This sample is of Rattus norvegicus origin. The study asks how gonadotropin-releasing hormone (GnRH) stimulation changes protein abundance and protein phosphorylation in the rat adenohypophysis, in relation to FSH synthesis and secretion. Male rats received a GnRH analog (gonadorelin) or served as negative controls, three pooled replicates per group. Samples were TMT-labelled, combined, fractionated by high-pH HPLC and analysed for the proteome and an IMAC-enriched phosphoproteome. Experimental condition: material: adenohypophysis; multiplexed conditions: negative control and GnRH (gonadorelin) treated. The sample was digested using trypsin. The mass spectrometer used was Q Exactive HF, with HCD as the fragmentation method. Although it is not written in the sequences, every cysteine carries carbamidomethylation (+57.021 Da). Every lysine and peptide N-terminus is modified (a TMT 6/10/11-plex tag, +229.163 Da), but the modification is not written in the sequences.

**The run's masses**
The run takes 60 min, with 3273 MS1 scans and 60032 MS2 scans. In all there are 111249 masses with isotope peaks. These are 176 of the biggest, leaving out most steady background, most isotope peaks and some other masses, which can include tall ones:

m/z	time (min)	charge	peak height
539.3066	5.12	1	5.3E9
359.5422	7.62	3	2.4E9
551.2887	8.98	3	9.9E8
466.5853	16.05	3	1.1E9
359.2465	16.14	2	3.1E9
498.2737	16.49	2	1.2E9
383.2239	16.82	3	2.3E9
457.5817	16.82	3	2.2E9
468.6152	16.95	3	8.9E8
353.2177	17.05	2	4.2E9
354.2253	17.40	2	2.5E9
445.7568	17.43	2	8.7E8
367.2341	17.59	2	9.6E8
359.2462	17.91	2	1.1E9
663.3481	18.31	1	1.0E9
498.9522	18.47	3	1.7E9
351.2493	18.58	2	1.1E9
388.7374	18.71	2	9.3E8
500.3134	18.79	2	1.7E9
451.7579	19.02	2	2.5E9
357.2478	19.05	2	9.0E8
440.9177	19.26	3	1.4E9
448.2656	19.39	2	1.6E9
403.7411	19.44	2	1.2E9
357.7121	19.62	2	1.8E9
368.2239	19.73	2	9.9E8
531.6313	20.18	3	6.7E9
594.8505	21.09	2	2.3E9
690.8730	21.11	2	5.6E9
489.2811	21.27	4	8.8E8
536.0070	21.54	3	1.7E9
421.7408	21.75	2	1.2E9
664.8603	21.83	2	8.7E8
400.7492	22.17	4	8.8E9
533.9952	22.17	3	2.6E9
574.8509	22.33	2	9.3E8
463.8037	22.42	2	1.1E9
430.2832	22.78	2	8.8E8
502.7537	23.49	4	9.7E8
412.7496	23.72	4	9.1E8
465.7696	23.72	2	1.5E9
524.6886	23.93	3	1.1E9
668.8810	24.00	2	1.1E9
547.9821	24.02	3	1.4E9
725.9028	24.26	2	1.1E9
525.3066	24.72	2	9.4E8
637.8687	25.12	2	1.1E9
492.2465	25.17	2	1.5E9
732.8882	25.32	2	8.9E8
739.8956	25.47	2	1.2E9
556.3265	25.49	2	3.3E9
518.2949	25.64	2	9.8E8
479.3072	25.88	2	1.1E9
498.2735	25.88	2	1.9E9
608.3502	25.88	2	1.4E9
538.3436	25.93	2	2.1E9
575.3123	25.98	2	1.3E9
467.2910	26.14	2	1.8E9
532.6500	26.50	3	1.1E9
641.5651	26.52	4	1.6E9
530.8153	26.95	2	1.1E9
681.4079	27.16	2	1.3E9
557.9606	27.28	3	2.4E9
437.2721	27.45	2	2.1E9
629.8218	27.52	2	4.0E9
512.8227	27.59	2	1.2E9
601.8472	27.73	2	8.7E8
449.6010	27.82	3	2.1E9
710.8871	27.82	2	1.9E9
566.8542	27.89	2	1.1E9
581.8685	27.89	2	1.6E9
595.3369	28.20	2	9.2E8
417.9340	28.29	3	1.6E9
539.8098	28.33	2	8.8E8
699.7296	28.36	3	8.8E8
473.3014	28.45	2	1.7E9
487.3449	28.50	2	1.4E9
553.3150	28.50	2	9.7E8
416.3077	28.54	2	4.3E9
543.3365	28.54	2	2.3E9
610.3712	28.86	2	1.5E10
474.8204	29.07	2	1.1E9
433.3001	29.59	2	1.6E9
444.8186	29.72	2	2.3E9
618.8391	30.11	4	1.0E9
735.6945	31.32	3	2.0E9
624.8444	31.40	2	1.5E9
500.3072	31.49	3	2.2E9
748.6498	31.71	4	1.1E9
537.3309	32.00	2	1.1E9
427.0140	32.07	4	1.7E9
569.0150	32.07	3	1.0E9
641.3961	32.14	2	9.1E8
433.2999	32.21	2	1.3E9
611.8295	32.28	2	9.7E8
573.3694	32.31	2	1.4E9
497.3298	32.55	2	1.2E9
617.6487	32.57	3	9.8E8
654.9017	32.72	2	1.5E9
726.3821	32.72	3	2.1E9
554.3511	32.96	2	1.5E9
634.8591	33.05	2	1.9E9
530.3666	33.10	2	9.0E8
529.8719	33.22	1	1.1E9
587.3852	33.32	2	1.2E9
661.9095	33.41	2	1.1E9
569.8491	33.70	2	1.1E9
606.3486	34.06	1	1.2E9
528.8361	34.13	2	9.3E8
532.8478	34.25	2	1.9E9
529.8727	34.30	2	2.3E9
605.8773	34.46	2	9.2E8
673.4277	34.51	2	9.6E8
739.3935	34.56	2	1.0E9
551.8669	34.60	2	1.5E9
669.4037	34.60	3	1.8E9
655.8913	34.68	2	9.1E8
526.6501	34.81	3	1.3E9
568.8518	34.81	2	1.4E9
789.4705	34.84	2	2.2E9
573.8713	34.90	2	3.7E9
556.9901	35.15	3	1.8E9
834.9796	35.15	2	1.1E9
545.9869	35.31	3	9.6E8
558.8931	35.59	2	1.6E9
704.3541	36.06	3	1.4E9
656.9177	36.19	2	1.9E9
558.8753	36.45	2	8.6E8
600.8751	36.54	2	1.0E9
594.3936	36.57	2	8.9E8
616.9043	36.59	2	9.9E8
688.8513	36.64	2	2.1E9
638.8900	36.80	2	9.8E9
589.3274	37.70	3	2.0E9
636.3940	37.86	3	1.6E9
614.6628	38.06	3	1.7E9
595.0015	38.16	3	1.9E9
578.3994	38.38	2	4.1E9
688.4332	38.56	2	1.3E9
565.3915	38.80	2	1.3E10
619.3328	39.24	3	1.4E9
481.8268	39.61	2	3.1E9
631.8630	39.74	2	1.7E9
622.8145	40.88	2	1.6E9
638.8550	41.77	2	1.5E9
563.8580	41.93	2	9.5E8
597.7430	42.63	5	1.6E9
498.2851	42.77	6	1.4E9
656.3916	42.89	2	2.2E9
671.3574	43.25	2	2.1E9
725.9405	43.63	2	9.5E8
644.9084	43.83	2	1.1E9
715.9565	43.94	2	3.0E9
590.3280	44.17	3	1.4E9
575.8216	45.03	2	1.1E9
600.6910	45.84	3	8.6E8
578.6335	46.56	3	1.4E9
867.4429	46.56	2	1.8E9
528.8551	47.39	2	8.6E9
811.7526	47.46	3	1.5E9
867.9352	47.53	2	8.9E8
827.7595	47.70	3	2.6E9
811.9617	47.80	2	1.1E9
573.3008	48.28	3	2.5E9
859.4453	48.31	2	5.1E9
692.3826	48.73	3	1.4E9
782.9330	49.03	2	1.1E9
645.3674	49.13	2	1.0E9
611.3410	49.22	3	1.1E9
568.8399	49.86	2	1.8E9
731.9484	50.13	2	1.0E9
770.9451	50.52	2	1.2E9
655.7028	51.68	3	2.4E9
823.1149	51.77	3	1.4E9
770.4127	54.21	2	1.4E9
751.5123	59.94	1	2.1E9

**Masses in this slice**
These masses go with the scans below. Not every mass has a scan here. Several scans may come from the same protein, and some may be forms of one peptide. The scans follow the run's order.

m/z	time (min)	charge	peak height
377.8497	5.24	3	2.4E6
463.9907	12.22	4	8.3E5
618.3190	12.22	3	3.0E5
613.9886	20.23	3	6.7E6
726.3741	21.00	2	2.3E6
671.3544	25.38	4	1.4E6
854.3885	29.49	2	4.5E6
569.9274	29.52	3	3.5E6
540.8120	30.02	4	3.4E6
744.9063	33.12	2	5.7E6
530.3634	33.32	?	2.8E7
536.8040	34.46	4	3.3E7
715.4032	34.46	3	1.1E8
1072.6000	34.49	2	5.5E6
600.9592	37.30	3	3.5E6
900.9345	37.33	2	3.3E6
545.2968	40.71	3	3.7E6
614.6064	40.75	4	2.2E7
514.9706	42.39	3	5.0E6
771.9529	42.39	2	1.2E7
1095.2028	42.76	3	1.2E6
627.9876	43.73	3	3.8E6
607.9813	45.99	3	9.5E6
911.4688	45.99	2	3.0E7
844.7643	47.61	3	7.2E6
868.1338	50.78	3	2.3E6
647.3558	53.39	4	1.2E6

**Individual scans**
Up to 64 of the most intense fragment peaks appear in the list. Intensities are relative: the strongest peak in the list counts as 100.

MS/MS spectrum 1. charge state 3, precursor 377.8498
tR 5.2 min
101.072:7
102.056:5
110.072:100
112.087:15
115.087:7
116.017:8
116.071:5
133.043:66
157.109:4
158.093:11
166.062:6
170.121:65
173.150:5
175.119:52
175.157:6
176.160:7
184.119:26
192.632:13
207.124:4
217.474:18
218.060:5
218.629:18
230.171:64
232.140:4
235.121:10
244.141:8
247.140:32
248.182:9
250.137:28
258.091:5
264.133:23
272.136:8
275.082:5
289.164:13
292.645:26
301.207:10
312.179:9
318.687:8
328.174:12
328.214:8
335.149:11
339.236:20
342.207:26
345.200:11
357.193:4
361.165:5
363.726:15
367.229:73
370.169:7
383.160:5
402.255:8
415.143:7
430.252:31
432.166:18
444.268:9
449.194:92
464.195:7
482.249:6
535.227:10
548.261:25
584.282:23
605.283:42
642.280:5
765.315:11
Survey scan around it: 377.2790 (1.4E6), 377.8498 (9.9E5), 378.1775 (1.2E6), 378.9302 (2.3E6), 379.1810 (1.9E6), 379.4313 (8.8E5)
Interpreted peaks:
175.119	y1 +R
289.164	y2 +N
449.194	y3 +C
548.261	y4 +V
605.283	y5 +G
765.315	y6 +C
383.160	y6^2
367.229	b1 +H
184.119	b1^2
264.133	b2^2 +C
584.282	b3 +G
292.645	b3^2
157.109	y1-H2O
158.093	y1-NH3
272.136	y2-NH3
432.166	y3-NH3
339.236	a1
218.060	int(CG)
275.082	int(CN)
110.072	H immonium
112.087	R-NH3 immonium
133.043	C(cam) immonium
230.171	intact tag
Leading candidate: HCGVCNR
Conf.: 0.99
Protein: Palmitoyltransferase ZDHHC17 (Zdhhc17, E9PTT0)

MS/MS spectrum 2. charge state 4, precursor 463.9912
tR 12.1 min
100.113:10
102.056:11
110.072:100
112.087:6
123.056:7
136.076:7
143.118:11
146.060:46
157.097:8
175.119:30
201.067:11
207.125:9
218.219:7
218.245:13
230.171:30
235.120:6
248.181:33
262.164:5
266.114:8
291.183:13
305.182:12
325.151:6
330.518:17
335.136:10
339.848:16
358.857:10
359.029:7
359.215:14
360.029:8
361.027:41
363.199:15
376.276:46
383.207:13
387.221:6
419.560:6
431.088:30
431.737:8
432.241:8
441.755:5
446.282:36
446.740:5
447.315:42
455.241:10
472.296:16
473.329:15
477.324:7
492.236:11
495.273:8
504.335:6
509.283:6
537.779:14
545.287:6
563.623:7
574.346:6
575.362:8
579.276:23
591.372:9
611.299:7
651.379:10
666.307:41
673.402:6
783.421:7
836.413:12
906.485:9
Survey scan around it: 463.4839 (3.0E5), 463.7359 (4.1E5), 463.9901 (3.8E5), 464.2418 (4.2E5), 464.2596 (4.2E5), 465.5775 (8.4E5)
Interpreted peaks:
175.119	y1 +R
363.199	y3 +ST
492.236	y4 +E
579.276	y5 +S
666.307	y6 +S
836.413	y8 +GL
359.215	b1 +E
472.296	b2 +L
305.182	b3^2 +H
783.421	b5 +SS
339.848	b7^3 +PH
537.779	b8^2 +G
358.857	b8^3
383.207	b5-H2O^2
431.737	b6-H2O^2
102.056	E immonium
110.072	H immonium
112.087	R-NH3 immonium
230.171	intact tag
432.241	b6-H2O^2 M+1
Leading candidate: ELHSSPHGLSSESTR
Conf.: 0.99
Protein: Potassium channel tetramerization domain containing 17 (Kctd17, A0A8I6AKZ1)

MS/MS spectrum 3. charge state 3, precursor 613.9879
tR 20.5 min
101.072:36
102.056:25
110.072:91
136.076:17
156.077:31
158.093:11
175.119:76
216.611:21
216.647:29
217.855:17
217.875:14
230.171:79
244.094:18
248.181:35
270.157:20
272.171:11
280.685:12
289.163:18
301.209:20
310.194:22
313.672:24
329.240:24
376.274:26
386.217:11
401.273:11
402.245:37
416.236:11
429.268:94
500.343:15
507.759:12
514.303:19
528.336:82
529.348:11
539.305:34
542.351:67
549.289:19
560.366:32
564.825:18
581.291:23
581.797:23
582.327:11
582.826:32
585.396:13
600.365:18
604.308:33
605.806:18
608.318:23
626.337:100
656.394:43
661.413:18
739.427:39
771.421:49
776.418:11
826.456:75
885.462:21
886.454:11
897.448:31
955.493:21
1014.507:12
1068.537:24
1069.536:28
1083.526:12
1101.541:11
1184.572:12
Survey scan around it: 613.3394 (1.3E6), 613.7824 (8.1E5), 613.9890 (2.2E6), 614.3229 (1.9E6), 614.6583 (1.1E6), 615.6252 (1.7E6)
Interpreted peaks:
175.119	y1 +R
289.163	y2 +N
402.245	y3 +L
539.305	y4 +H
270.157	y4^2
626.337	y5 +S
313.672	y5^2
739.427	y6 +L
826.456	y7 +S
955.493	y8 +E
1069.536	y9 +N
1184.572	y10 +D
301.209	b1 +A
429.268	b2 +Q
528.336	b3 +V
656.394	b4 +Q
771.421	b5 +D
885.462	b6 +N
1014.507	b7 +E
1101.541	b8 +S
158.093	y1-NH3
1083.526	b8-H2O
401.273	a2
500.343	a3
608.318	parent-NH3^3
244.094	int(QD)
101.072	Q immonium
102.056	E immonium
110.072	H immonium
230.171	intact tag
Leading candidate: AQVQDNESLSHLNR
Conf.: 0.99
Protein: Golgin subfamily A member 2 (Golga2, Q62839)

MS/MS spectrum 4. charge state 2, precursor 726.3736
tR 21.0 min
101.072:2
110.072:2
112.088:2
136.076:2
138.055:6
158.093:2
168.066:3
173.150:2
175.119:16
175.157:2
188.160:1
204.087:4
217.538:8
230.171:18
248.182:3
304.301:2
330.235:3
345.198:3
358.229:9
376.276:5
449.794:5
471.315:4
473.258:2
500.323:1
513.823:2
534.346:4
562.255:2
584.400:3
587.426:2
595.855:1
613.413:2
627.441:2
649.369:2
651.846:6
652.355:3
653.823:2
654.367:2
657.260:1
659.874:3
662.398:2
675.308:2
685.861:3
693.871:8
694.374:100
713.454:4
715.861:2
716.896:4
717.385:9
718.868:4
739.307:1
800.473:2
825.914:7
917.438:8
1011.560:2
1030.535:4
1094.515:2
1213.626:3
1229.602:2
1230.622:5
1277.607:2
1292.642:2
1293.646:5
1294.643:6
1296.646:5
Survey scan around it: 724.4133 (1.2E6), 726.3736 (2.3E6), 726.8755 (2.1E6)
Interpreted peaks:
175.119	y1 +R
739.307	y6
1094.515	y9 +ILE
358.229	b1 +Q
471.315	b2 +I
584.400	b3 +L
800.473	b5 +ES
158.093	y1-NH3
675.308	y6-CH4SO
917.438	y8-CH4SO
1213.626	b9-CH4SO
330.235	a1
694.374	parent-CH4SO^2
101.072	Q immonium
112.088	R-NH3 immonium
230.171	intact tag
Leading candidate: QILESM(ox)QSDR
Conf.: 0.90
Protein: Golgin subfamily A member 2 (Golga2, Q62839)

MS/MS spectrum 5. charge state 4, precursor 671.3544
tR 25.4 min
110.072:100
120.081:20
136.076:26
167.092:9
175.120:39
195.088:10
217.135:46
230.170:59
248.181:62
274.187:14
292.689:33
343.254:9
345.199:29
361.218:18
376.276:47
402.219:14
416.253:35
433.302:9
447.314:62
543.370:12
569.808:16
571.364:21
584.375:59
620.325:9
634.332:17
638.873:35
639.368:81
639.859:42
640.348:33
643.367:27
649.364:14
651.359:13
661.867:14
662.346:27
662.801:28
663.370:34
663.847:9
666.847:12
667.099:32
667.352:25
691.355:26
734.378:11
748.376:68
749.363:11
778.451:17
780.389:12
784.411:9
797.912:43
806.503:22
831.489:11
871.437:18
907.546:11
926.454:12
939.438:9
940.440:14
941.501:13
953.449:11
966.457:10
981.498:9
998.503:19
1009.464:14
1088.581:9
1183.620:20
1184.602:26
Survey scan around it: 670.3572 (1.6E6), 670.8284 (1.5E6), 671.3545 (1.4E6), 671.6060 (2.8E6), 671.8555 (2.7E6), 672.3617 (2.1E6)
Interpreted peaks: nothing assigned
Leading candidate: no confident match

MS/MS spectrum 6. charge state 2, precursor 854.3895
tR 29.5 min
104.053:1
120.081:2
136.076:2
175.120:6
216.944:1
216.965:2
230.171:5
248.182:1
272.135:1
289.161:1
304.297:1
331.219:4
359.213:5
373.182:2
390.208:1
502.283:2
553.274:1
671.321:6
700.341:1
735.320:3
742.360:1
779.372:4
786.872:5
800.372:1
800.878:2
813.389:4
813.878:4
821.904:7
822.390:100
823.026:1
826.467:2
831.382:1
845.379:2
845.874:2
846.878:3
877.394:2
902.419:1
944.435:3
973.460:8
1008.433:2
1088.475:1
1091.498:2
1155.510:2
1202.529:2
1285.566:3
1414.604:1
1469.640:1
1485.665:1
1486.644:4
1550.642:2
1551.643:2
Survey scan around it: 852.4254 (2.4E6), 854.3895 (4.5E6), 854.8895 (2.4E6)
Interpreted peaks:
175.120	y1 +R
289.161	y2 +N
390.208	y3 +T
553.274	y4 +Y
700.341	y5 +F
831.382	y6 +M
902.419	y7 +A
973.460	y8 +A
1088.475	y9 +D
1202.529	y10 +N
359.213	b1 +E
735.320	b4 +M(ox)ND
877.394	b6 +AA
1008.433	b7 +M
1155.510	b8 +F
272.135	y2-NH3
373.182	y3-NH3
1285.566	y11-CH4SO
671.321	b4-CH4SO
742.360	b5-CH4SO
813.389	b6-CH4SO
944.435	b7-CH4SO
1091.498	b8-CH4SO
331.219	a1
822.390	parent-CH4SO^2
845.379	parent-H2O^2
845.874	parent-NH3^2
104.053	M immonium
120.081	F immonium
136.076	Y immonium
230.171	intact tag
Leading candidate: EM(ox)NDAAMFYTNR
Conf.: 0.99
Protein: Adenylyl cyclase-associated protein 1 (Cap1, Q08163)

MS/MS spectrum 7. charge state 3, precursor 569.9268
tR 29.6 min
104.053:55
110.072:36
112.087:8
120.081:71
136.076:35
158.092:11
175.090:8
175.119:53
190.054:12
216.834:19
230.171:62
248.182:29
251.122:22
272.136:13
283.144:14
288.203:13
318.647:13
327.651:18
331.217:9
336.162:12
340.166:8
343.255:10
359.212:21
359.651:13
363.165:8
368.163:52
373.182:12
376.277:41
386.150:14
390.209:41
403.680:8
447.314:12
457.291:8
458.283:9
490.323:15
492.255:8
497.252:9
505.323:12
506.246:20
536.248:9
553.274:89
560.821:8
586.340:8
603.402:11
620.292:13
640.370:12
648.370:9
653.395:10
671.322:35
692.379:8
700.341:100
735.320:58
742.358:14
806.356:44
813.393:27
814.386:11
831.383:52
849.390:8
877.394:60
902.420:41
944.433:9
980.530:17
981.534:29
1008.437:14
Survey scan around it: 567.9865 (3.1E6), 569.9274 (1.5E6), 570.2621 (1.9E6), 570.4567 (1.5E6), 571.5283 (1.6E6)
The same neutral mass as scan 6, in a different charge state and at about the same time. The peaks in common include scan 6's b6, b7, y1, y3, y4, y5, y6 and y7.
Interpreted peaks:
175.119	y1 +R
390.209	y3 +TN
553.274	y4 +Y
700.341	y5 +F
831.383	y6 +M
902.420	y7 +A
359.212	b1 +E
506.246	b2 +M(ox)
620.292	b3 +N
735.320	b4 +D
806.356	b5 +A
877.394	b6 +A
1008.437	b7 +M
158.092	y1-NH3
272.136	y2-NH3
373.182	y3-NH3
536.248	y4-NH3
671.322	b4-CH4SO
742.358	b5-CH4SO
813.393	b6-CH4SO
944.433	b7-CH4SO
331.217	a1
104.053	M immonium
112.087	R-NH3 immonium
120.081	F immonium
136.076	Y immonium
230.171	intact tag
Leading candidate: EM(ox)NDAAMFYTNR
Conf.: 0.99
Protein: Adenylyl cyclase-associated protein 1 (Cap1, Q08163)

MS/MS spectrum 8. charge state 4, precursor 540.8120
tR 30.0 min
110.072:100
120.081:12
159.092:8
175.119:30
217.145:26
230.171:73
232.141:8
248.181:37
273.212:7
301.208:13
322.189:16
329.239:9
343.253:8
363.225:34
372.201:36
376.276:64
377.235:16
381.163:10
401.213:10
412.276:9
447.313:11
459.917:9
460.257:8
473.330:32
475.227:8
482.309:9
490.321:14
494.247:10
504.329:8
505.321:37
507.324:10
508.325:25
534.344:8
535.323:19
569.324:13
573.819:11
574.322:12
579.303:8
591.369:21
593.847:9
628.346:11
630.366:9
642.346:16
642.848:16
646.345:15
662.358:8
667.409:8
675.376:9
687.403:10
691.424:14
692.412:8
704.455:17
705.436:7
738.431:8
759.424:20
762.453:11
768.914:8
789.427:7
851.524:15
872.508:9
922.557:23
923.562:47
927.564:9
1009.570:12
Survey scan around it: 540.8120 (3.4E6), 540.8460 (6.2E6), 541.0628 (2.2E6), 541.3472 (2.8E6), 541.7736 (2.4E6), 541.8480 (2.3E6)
Interpreted peaks:
376.276	y1 +K
505.321	y2 +E
691.424	y4 +SV
762.453	y5 +A
460.257	b2 +ET
646.345	b3 +W
759.424	b4 +I
872.508	b5 +L
1009.570	b6 +H
573.819	b7^2 +H
642.346	b8^2 +H
768.914	b11-H2O^2
322.189	int(HIA)
110.072	H immonium
159.092	W immonium
230.171	intact tag
574.322	b7^2 M+1
642.848	b8^2 M+1
Leading candidate: ETWILHHHIASVEK via the M+2 peak
Conf.: 0.99
Protein: Phosphatidylinositol-3,5-bisphosphate 3-phosphatase MTMR6 (Mtmr6, A0A0G2JXT6)

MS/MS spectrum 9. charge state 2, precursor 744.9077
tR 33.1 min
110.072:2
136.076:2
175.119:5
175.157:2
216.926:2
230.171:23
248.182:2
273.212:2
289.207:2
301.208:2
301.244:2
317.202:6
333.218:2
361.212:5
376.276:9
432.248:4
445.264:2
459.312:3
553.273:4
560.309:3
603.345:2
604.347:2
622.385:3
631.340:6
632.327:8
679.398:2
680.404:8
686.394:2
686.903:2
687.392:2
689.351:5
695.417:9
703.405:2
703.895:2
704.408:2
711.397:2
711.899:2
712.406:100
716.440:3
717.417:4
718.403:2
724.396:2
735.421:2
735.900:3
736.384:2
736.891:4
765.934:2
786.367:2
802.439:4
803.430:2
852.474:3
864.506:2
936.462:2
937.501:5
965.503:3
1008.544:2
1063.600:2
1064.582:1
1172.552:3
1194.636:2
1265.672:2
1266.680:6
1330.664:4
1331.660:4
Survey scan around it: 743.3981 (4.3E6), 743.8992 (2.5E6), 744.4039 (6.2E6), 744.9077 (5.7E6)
Interpreted peaks:
376.276	y1 +K
361.212	b1 +M
432.248	b2 +A
560.309	b3 +Q
689.351	b4 +E
802.439	b5 +L
965.503	b6 +Y
459.312	y2-CH4SO
864.506	y5-CH4SO
1063.600	y7-CH4SO
333.218	a1
937.501	a6
712.406	parent-CH4SO^2
735.900	parent-NH3^2
136.076	Y immonium
230.171	intact tag
Leading candidate: MAQELYM(ox)K via the M+1 peak
Conf.: 0.90
Protein: Eukaryotic translation initiation factor 3 subunit B (Eif3b, Q4G061)

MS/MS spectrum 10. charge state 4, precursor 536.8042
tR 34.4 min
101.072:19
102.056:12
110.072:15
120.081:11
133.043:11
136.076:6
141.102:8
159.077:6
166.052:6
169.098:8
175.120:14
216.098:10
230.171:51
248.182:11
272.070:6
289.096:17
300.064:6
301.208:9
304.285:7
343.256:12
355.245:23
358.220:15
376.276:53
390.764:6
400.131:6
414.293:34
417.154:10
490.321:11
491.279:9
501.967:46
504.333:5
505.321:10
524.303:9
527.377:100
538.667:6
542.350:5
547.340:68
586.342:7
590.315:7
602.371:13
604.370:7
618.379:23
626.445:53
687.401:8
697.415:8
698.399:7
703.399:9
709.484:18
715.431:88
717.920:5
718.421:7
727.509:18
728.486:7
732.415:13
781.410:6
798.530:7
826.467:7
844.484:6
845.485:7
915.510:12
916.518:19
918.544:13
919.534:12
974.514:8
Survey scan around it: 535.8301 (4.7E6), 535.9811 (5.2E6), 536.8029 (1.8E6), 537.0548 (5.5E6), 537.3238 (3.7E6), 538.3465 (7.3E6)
Interpreted peaks:
376.276	y1 +K
490.321	y2 +N
547.340	y3 +G
618.379	y4 +A
715.431	y5 +P
358.220	y5^2
301.208	b1 +A
414.293	b2 +L
527.377	b3 +L
626.445	b4 +V
798.530	b6 +TA
698.399	y5-NH3
826.467	y6-NH3
709.484	b5-H2O
141.102	int(PA-CO)
159.077	int(AS)
169.098	int(PA)
216.098	int(SQ)
289.096	int(QC)
417.154	int(QCQ)
101.072	Q immonium
133.043	C(cam) immonium
230.171	intact tag
Leading candidate: ALLVTASQCQQPAGNK
Conf.: 0.99
Protein: Adenylyl cyclase-associated protein 1 (Cap1, Q08163)

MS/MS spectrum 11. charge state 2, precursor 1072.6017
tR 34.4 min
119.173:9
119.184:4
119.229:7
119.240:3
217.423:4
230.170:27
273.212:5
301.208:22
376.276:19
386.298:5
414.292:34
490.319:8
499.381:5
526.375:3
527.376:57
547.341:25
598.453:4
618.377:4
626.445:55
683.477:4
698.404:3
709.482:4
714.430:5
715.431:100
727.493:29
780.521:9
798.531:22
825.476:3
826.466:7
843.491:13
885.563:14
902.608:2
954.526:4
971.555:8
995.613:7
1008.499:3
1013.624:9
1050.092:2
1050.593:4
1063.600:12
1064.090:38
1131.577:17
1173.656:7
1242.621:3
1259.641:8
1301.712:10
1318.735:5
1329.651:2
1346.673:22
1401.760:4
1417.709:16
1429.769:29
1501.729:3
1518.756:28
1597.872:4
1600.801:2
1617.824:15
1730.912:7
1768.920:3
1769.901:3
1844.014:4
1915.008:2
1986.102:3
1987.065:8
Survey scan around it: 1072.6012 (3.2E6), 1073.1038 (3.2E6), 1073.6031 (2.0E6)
The same neutral mass as scan 10, in a different charge state and at about the same time. Shared peaks include that scan's b3, b4, b6, y1, y2, y3, y4 and y5.
Interpreted peaks:
376.276	y1 +K
490.319	y2 +N
547.341	y3 +G
618.377	y4 +A
715.431	y5 +P
843.491	y6 +Q
971.555	y7 +Q
1131.577	y8 +C
1259.641	y9 +Q
1346.673	y10 +S
1417.709	y11 +A
1518.756	y12 +T
1617.824	y13 +V
1730.912	y14 +L
301.208	b1 +A
414.292	b2 +L
527.376	b3 +L
626.445	b4 +V
727.493	b5 +T
798.531	b6 +A
885.563	b7 +S
1013.624	b8 +Q
1173.656	b9 +C
1301.712	b10 +Q
1429.769	b11 +Q
1597.872	b13 +PA
1768.920	b15 +GN
698.404	y5-NH3
826.466	y6-NH3
954.526	y7-NH3
1242.621	y9-NH3
1329.651	y10-NH3
1501.729	y12-NH3
1600.801	y13-NH3
709.482	b5-H2O
780.521	b6-H2O
995.613	b8-H2O
273.212	a1
386.298	a2
499.381	a3
598.453	a4
1063.600	parent-H2O^2
1064.090	parent-NH3^2
230.170	intact tag
Leading candidate: ALLVTASQCQQPAGNK
Conf.: 0.99
Protein: Adenylyl cyclase-associated protein 1 (Cap1, Q08163)

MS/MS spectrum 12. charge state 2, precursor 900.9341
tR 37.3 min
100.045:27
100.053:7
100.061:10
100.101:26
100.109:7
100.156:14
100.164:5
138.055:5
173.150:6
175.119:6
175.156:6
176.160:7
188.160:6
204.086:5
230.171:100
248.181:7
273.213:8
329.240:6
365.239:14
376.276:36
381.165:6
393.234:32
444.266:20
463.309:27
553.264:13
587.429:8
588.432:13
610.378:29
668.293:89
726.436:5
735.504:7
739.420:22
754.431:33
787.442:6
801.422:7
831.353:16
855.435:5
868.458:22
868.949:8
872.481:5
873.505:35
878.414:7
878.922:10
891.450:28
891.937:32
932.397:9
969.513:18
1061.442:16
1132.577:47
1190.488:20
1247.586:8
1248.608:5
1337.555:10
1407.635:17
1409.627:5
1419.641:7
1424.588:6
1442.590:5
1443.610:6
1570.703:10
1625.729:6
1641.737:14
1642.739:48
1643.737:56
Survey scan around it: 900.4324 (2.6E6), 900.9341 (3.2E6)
Interpreted peaks:
376.276	y1 +K
463.309	y2 +S
610.378	y3 +F
739.420	y4 +E
868.458	y5 +E
969.513	y6 +T
1132.577	y7 +Y
1247.586	y8 +D
1407.635	y9 +C
393.234	b1 +Y
553.264	b2 +C
668.293	b3 +D
831.353	b4 +Y
932.397	b5 +T
1061.442	b6 +E
1190.488	b7 +E
1337.555	b8 +F
1424.588	b9 +S
365.239	a1
230.171	intact tag
Leading candidate: YCDYTEEFSK via the M+1 peak
Conf.: 0.99
Protein: Phosphatidylinositol-3,5-bisphosphate 3-phosphatase MTMR6 (Mtmr6, A0A0G2JXT6)

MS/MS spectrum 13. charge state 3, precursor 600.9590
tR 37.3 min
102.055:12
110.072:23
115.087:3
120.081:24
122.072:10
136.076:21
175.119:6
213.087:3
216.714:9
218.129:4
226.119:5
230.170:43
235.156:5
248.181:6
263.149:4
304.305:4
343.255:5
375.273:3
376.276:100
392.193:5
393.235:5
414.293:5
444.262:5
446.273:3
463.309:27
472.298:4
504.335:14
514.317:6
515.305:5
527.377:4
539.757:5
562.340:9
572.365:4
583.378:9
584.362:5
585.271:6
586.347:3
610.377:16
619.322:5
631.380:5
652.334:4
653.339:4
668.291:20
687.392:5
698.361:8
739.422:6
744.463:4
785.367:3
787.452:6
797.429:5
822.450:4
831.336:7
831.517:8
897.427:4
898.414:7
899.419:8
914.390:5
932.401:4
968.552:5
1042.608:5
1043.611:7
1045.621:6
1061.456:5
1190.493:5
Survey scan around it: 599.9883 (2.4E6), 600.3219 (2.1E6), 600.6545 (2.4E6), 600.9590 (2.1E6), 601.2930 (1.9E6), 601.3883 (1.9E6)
Interpreted peaks:
376.276	y1 +K
463.309	y2 +S
610.377	y3 +F
739.422	y4 +E
393.235	b1 +Y
668.291	b3 +CD
932.401	b5 +YT
1061.456	b6 +E
1190.493	b7 +E
914.390	b5-H2O
102.055	E immonium
120.081	F immonium
136.076	Y immonium
230.170	intact tag
Leading candidate: YCDYTEEFSK via the M+1 peak
Conf.: 0.99
Protein: Phosphatidylinositol-3,5-bisphosphate 3-phosphatase MTMR6 (Mtmr6, A0A0G2JXT6)

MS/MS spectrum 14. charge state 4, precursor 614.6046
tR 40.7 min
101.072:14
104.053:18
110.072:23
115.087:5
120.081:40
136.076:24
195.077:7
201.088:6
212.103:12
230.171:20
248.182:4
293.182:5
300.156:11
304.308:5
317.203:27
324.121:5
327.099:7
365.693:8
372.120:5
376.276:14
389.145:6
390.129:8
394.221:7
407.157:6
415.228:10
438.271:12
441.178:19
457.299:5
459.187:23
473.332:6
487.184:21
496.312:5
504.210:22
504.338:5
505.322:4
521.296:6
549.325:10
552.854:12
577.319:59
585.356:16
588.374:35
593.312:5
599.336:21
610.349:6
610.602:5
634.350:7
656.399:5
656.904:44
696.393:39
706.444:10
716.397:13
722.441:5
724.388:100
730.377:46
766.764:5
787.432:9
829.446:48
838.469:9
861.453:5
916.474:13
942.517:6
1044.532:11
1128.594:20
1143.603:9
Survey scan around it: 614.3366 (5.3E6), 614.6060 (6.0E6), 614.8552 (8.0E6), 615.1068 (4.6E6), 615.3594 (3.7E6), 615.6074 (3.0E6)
Interpreted peaks:
376.276	y1 +K
505.322	y2 +E
496.312	y4^2 +KE
552.854	y5^2 +L
588.374	y6^2 +A
656.904	y7^2 +H
438.271	y7^3
706.444	y8^2 +V
457.299	b2 +VQ
585.356	b3 +Q
716.397	b4 +M
787.432	b5 +A
916.474	b6 +E
1044.532	b7 +Q
1143.603	b8 +V
724.388	b11-NH3^2
610.349	parent-NH3^4
101.072	Q immonium
104.053	M immonium
110.072	H immonium
230.171	intact tag
610.602	parent-NH3^4 M+1
Leading candidate: VQQMAEQVHALKEEK
Conf.: 0.99
Protein: Golgin subfamily A member 2 (Golga2, Q62839)

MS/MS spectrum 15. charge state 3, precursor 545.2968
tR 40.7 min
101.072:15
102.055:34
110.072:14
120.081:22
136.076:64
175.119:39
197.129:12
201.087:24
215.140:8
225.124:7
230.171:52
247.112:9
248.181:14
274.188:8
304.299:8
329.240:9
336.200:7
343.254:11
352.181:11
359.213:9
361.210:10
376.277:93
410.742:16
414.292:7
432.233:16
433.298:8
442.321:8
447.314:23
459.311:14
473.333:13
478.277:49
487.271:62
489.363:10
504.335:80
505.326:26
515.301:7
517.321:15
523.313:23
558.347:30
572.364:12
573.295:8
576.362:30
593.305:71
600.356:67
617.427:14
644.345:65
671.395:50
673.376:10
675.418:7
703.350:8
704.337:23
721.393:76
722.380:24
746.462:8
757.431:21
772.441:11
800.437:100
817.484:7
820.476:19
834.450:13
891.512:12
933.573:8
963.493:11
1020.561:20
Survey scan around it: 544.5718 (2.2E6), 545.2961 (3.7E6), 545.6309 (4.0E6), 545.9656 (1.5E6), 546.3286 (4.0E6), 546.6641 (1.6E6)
Interpreted peaks:
175.119	y1 +R
274.188	y2 +V
478.277	y4 +GF
593.305	y5 +N(deam)
834.450	y7 +LQ
963.493	y8 +E
359.213	b1 +E
487.271	b2 +Q
600.356	b3 +L
671.395	b4 +A
800.437	b5 +E
704.337	y6-NH3
572.364	a3
772.441	a5
101.072	Q immonium
102.055	E immonium
120.081	F immonium
230.171	intact tag
Leading candidate: EQLAELQN(deam)GFVR
Conf.: 0.99
Protein: Golgin subfamily A member 2 (Golga2, Q62839)

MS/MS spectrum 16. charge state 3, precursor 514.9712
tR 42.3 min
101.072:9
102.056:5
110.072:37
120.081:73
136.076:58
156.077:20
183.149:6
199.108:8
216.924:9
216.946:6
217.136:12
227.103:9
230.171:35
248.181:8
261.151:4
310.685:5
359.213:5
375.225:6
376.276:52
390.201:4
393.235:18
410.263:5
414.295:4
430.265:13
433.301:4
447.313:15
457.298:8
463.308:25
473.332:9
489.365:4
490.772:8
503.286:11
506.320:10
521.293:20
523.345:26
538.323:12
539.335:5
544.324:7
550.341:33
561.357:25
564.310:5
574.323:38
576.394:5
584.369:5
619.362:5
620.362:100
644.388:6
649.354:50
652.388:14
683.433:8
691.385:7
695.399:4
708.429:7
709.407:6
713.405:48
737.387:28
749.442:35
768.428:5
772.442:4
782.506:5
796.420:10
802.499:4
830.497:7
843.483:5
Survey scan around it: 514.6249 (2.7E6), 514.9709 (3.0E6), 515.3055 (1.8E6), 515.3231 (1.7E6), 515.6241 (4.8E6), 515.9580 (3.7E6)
Interpreted peaks:
376.276	y1 +K
463.308	y2 +S
550.341	y3 +S
713.405	y4 +Y
393.235	b1 +Y
506.320	b2 +L
620.362	b3 +N
830.497	b5 +PL
695.399	y4-H2O
802.499	a5
136.076	Y immonium
230.171	intact tag
Leading candidate: YLNPLYSSK
Conf.: 0.99
Protein: Phosphatidylinositol-3,5-bisphosphate 3-phosphatase MTMR6 (Mtmr6, A0A0G2JXT6)
Probably mixed in: CIAYPFNAK (3+), giving y2 447.313, b2 503.286, y3 561.357, b3 574.323, y4 708.429, b4 737.387

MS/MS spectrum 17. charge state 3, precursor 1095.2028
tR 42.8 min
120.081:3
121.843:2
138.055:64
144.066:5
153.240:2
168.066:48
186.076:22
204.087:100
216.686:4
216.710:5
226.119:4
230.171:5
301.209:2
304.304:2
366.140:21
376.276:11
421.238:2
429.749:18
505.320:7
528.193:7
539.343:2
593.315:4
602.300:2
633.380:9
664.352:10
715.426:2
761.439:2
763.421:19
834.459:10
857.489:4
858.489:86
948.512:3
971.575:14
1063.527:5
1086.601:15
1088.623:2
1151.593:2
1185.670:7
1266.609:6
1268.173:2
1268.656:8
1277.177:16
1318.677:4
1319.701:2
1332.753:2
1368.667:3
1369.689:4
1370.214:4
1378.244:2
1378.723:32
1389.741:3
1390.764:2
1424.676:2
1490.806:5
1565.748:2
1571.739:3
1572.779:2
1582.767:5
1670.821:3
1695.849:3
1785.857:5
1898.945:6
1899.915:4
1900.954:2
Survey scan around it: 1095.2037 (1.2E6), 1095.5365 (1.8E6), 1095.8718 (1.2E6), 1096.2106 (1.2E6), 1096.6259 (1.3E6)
Interpreted peaks: nothing assigned
Leading candidate: no reliable match

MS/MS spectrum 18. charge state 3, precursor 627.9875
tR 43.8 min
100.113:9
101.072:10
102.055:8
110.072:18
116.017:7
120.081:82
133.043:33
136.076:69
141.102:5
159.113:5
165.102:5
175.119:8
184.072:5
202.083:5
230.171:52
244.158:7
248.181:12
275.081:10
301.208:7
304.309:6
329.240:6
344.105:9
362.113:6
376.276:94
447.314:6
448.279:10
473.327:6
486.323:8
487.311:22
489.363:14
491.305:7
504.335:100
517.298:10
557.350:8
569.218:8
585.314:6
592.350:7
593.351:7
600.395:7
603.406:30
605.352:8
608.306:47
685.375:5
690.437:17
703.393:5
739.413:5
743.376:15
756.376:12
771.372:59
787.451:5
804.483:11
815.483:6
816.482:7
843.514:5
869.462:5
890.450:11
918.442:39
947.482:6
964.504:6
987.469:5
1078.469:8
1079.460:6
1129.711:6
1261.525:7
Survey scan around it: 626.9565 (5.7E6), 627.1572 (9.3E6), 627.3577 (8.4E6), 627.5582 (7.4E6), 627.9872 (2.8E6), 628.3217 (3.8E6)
Interpreted peaks:
376.276	y1 +K
504.335	y2 +Q
603.406	y3 +V
690.437	y4 +S
804.483	y5 +N
964.504	y6 +C
301.208	b1 +A
448.279	b2 +F
608.306	b3 +C
771.372	b4 +Y
918.442	b5 +F
1078.469	b6 +C
486.323	y2-H2O
487.311	y2-NH3
244.158	y2-NH3^2
787.451	y5-NH3
947.482	y6-NH3
1261.525	b8-H2O
743.376	a4
890.450	a5
184.072	int(NS-H2O)
202.083	int(NS)
275.081	int(CN)
344.105	int(CNS-H2O)
362.113	int(CNS)
101.072	Q immonium
120.081	F immonium
133.043	C(cam) immonium
136.076	Y immonium
230.171	intact tag
Leading candidate: AFCYFCNSVQK
Conf.: 0.99
Protein: Zinc finger protein 330 (Zfp330, D3ZSN4)

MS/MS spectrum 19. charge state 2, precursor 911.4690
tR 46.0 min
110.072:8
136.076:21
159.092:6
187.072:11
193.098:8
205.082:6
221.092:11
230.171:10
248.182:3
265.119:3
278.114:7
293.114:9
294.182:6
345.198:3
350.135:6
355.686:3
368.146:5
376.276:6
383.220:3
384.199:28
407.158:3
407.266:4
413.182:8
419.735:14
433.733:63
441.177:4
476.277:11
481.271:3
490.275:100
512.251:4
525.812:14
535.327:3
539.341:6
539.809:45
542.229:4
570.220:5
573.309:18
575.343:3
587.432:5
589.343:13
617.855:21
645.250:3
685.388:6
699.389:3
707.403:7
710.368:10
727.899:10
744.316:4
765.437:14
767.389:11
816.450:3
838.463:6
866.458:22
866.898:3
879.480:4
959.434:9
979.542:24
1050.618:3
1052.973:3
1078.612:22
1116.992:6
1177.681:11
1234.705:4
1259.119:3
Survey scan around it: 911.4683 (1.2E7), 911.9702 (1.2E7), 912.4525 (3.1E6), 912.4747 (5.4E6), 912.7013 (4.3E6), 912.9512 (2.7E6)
Interpreted peaks:
205.082	y2 +EG
368.146	y3 +Y
645.250	y6 +GYG
744.316	y7 +V
345.198	b1 +D
573.309	b3 +LD
710.368	b4 +H
767.389	b5 +G
866.458	b6 +V
979.542	b7 +L
490.275	b7^2
1078.612	b8 +V
539.809	b8^2
1177.681	b9 +V
589.343	b9^2
1234.705	b10 +G
617.855	b10^2
699.389	b11^2 +Y
727.899	b12^2 +G
187.072	y2-H2O
350.135	y3-H2O
407.158	y4-H2O
570.220	y5-H2O
481.271	b7-H2O^2
838.463	a6
1050.618	a8
193.098	int(GY-CO)
221.092	int(GY)
265.119	int(YE-CO)
278.114	int(GYG)
293.114	int(YE)
441.177	int(GYGY)
110.072	H immonium
136.076	Y immonium
230.171	intact tag
Leading candidate: DLDHGVLVVGYGYEG
Conf.: 0.99
Protein: Procathepsin L (Ctsl, P07154)

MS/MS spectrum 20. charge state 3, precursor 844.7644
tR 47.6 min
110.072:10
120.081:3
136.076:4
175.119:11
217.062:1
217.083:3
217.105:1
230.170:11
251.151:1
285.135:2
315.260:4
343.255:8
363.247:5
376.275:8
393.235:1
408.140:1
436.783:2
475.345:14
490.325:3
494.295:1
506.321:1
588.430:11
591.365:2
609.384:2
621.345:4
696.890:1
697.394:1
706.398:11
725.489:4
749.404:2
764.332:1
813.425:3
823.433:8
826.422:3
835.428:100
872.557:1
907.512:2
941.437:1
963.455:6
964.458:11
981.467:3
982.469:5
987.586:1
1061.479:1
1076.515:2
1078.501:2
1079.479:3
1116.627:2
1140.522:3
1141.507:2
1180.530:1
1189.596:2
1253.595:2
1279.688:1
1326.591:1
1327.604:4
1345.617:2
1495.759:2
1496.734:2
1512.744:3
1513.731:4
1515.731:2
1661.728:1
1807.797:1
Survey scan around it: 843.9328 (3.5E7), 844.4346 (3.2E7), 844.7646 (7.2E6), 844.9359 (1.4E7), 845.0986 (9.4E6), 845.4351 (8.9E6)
Interpreted peaks:
376.275	y1 +K
475.345	y2 +V
588.430	y3 +I
725.489	y4 +H
363.247	y4^2
872.557	y5 +F
436.783	y5^2
987.586	y6 +D
494.295	y6^2
1116.627	y7 +E
1279.688	y8 +Y
696.890	y9^2 +L
393.235	b1 +Y
506.321	b2 +L
621.345	b3 +D
749.404	b4 +Q
1253.595	b8
1807.797	b12
1076.515	b7-CH4SO
1189.596	b8-CH4SO
823.433	parent-CH4SO^3
408.140	int(YED)
110.072	H immonium
120.081	F immonium
136.076	Y immonium
230.170	intact tag
697.394	y9^2 M+1
Leading candidate: YLDQM(ox)EDLYEDFHIVK
Conf.: 0.99
Protein: ATPase Get3 (Get3, G3V9T7)

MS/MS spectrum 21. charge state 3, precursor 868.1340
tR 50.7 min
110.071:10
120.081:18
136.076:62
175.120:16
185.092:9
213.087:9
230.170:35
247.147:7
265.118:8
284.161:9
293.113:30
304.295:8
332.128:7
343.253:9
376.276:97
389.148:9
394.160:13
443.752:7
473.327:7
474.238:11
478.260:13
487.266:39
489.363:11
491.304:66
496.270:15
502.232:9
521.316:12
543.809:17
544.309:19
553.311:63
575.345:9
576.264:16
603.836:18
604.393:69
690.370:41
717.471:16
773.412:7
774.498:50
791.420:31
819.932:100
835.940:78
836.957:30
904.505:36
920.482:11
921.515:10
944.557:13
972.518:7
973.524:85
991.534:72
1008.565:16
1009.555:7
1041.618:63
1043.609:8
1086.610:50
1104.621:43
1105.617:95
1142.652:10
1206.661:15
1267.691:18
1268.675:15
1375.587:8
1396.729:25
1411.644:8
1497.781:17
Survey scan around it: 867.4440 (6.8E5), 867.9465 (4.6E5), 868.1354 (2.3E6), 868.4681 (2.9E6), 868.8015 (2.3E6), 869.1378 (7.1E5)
Interpreted peaks:
376.276	y1 +K
491.304	y2 +D
604.393	y3 +L
717.471	y4 +L
774.498	y5 +G
1008.565	y7 +SM(ox)
1105.617	y8 +P
553.311	y8^2
1206.661	y9 +T
603.836	y9^2
575.345	b3 +MTL
690.370	b4 +D
791.420	b5 +T
904.505	b6 +L
991.534	b7 +S
1104.621	b8 +I
1267.691	b9 +Y
1396.729	b10 +E
1497.781	b11 +T
496.270	y7-NH3^2
1041.618	y8-CH4SO
521.316	y8-CH4SO^2
544.309	y8-H2O^2
773.412	b5-H2O
973.524	b7-H2O
1086.610	b8-H2O
185.092	int(PS)
265.118	int(YE-CO)
293.113	int(YE)
332.128	int(PSM(ox))
389.148	int(PSM(ox)G)
394.160	int(YET)
502.232	int(PSM(ox)GL)
136.076	Y immonium
230.170	intact tag
Leading candidate: MTLDTLSIYETPSM(ox)GLLDK
Conf.: 0.99
Protein: Eukaryotic translation initiation factor 3 subunit B (Eif3b, Q4G061)

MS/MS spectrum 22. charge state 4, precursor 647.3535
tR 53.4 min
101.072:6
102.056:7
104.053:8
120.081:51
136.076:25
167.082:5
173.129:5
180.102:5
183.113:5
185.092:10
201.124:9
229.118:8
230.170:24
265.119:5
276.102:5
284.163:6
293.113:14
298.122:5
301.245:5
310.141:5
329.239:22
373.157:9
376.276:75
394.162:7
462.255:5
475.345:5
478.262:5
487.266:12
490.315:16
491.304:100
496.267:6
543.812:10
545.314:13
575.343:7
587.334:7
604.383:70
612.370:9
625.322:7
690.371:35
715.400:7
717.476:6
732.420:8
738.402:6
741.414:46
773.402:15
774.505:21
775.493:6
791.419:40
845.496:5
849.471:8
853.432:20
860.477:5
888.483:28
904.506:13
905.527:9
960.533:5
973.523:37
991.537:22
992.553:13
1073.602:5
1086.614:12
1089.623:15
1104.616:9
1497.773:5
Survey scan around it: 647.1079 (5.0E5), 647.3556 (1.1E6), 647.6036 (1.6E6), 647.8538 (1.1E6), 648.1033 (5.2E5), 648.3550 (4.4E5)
Against scan 21, this peptide measures about 16.00 Da lighter. Recurring here: scan 21's b7, b8, b11, y1, y2, y3, y4 and y5. Moved by the same mass, divided by the ion's charge: that scan's y7 to 992.553, y8 to 1089.623, y8^2 to 545.314.
Interpreted peaks:
376.276	y1 +K
491.304	y2 +D
604.383	y3 +L
717.476	y4 +L
774.505	y5 +G
905.527	y6 +M
992.553	y7 +S
1089.623	y8 +P
545.314	y8^2
462.255	b2 +MT
575.343	b3 +L
690.371	b4 +D
791.419	b5 +T
904.506	b6 +L
991.537	b7 +S
1104.616	b8 +I
1497.773	b11 +YET
587.334	y9-NH3^2
773.402	b5-H2O
973.523	b7-H2O
1086.614	b8-H2O
167.082	int(PS-H2O)
173.129	int(LS-CO)
183.113	int(LS-H2O)
185.092	int(PS)
201.124	int(LS)
229.118	int(LD)
265.119	int(YE-CO)
276.102	int(SMG)
293.113	int(YE)
373.157	int(PSMG)
394.162	int(YET)
102.056	E immonium
104.053	M immonium
136.076	Y immonium
230.170	intact tag
Leading candidate: MTLDTLSIYETPSMGLLDK
Conf.: 0.99
Protein: Eukaryotic translation initiation factor 3 subunit B (Eif3b, Q4G061)

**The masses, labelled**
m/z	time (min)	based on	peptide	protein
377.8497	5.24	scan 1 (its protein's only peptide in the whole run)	HCGVCNR	Zdhhc17 (rests on one peptide)
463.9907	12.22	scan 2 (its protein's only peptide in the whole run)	ELHSSPHGLSSESTR	Kctd17 (rests on one peptide)
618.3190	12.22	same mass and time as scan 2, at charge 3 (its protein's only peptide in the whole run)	ELHSSPHGLSSESTR	Kctd17 (rests on one peptide)
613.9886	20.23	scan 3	AQVQDNESLSHLNR	Golga2
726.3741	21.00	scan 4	QILESM(ox)QSDR	Golga2
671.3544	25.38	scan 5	unassigned	-
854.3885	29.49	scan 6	EM(ox)NDAAMFYTNR	Cap1
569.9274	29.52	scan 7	EM(ox)NDAAMFYTNR	Cap1
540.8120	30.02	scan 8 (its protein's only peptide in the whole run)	ETWILHHHIASVEK via the M+2 peak	Mtmr6 (rests on one peptide)
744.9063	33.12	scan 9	MAQELYM(ox)K via the M+1 peak	Eif3b
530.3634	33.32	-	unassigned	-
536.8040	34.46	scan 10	ALLVTASQCQQPAGNK	Cap1
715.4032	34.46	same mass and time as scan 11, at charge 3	ALLVTASQCQQPAGNK	Cap1
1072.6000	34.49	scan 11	ALLVTASQCQQPAGNK	Cap1
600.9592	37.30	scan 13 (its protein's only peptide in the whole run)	YCDYTEEFSK via the M+1 peak	Mtmr6 (rests on one peptide)
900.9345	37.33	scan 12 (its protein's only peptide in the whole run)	YCDYTEEFSK via the M+1 peak	Mtmr6 (rests on one peptide)
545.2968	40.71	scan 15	EQLAELQN(deam)GFVR	Golga2
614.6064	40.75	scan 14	VQQMAEQVHALKEEK	Golga2
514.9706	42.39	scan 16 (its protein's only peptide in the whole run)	YLNPLYSSK	Mtmr6 (rests on one peptide)
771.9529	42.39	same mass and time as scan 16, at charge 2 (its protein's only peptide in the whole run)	YLNPLYSSK	Mtmr6 (rests on one peptide)
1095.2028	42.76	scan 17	unassigned	-
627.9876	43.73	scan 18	AFCYFCNSVQK	Zfp330
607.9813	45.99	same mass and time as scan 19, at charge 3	DLDHGVLVVGYGYEG	Ctsl
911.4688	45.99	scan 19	DLDHGVLVVGYGYEG	Ctsl
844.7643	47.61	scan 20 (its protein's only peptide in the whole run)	YLDQM(ox)EDLYEDFHIVK	Get3 (rests on one peptide)
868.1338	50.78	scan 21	MTLDTLSIYETPSM(ox)GLLDK	Eif3b
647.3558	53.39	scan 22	MTLDTLSIYETPSMGLLDK	Eif3b

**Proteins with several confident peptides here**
- Scans 3, 4, 14 and 15: 4 peptides of Golgin subfamily A member 2 (Golga2, Q62839). These scans cover residues 411-425, 485-498, 523-532 and 547-558 of its 998 residues.
- Scans 6, 7, 10 and 11: 2 peptides of Adenylyl cyclase-associated protein 1 (Cap1, Q08163). These scans cover residues 84-99 and 155-166 of its 474 residues.
- Scans 8, 12, 13 and 16: 3 peptides of Phosphatidylinositol-3,5-bisphosphate 3-phosphatase MTMR6 (Mtmr6, A0A0G2JXT6). These scans cover residues 45-58, 506-514 and 629-638 of its 655 residues.
- Scans 9, 21 and 22: 2 peptides of Eukaryotic translation initiation factor 3 subunit B (Eif3b, Q4G061). These scans cover residues 424-442 and 746-753 of its 797 residues.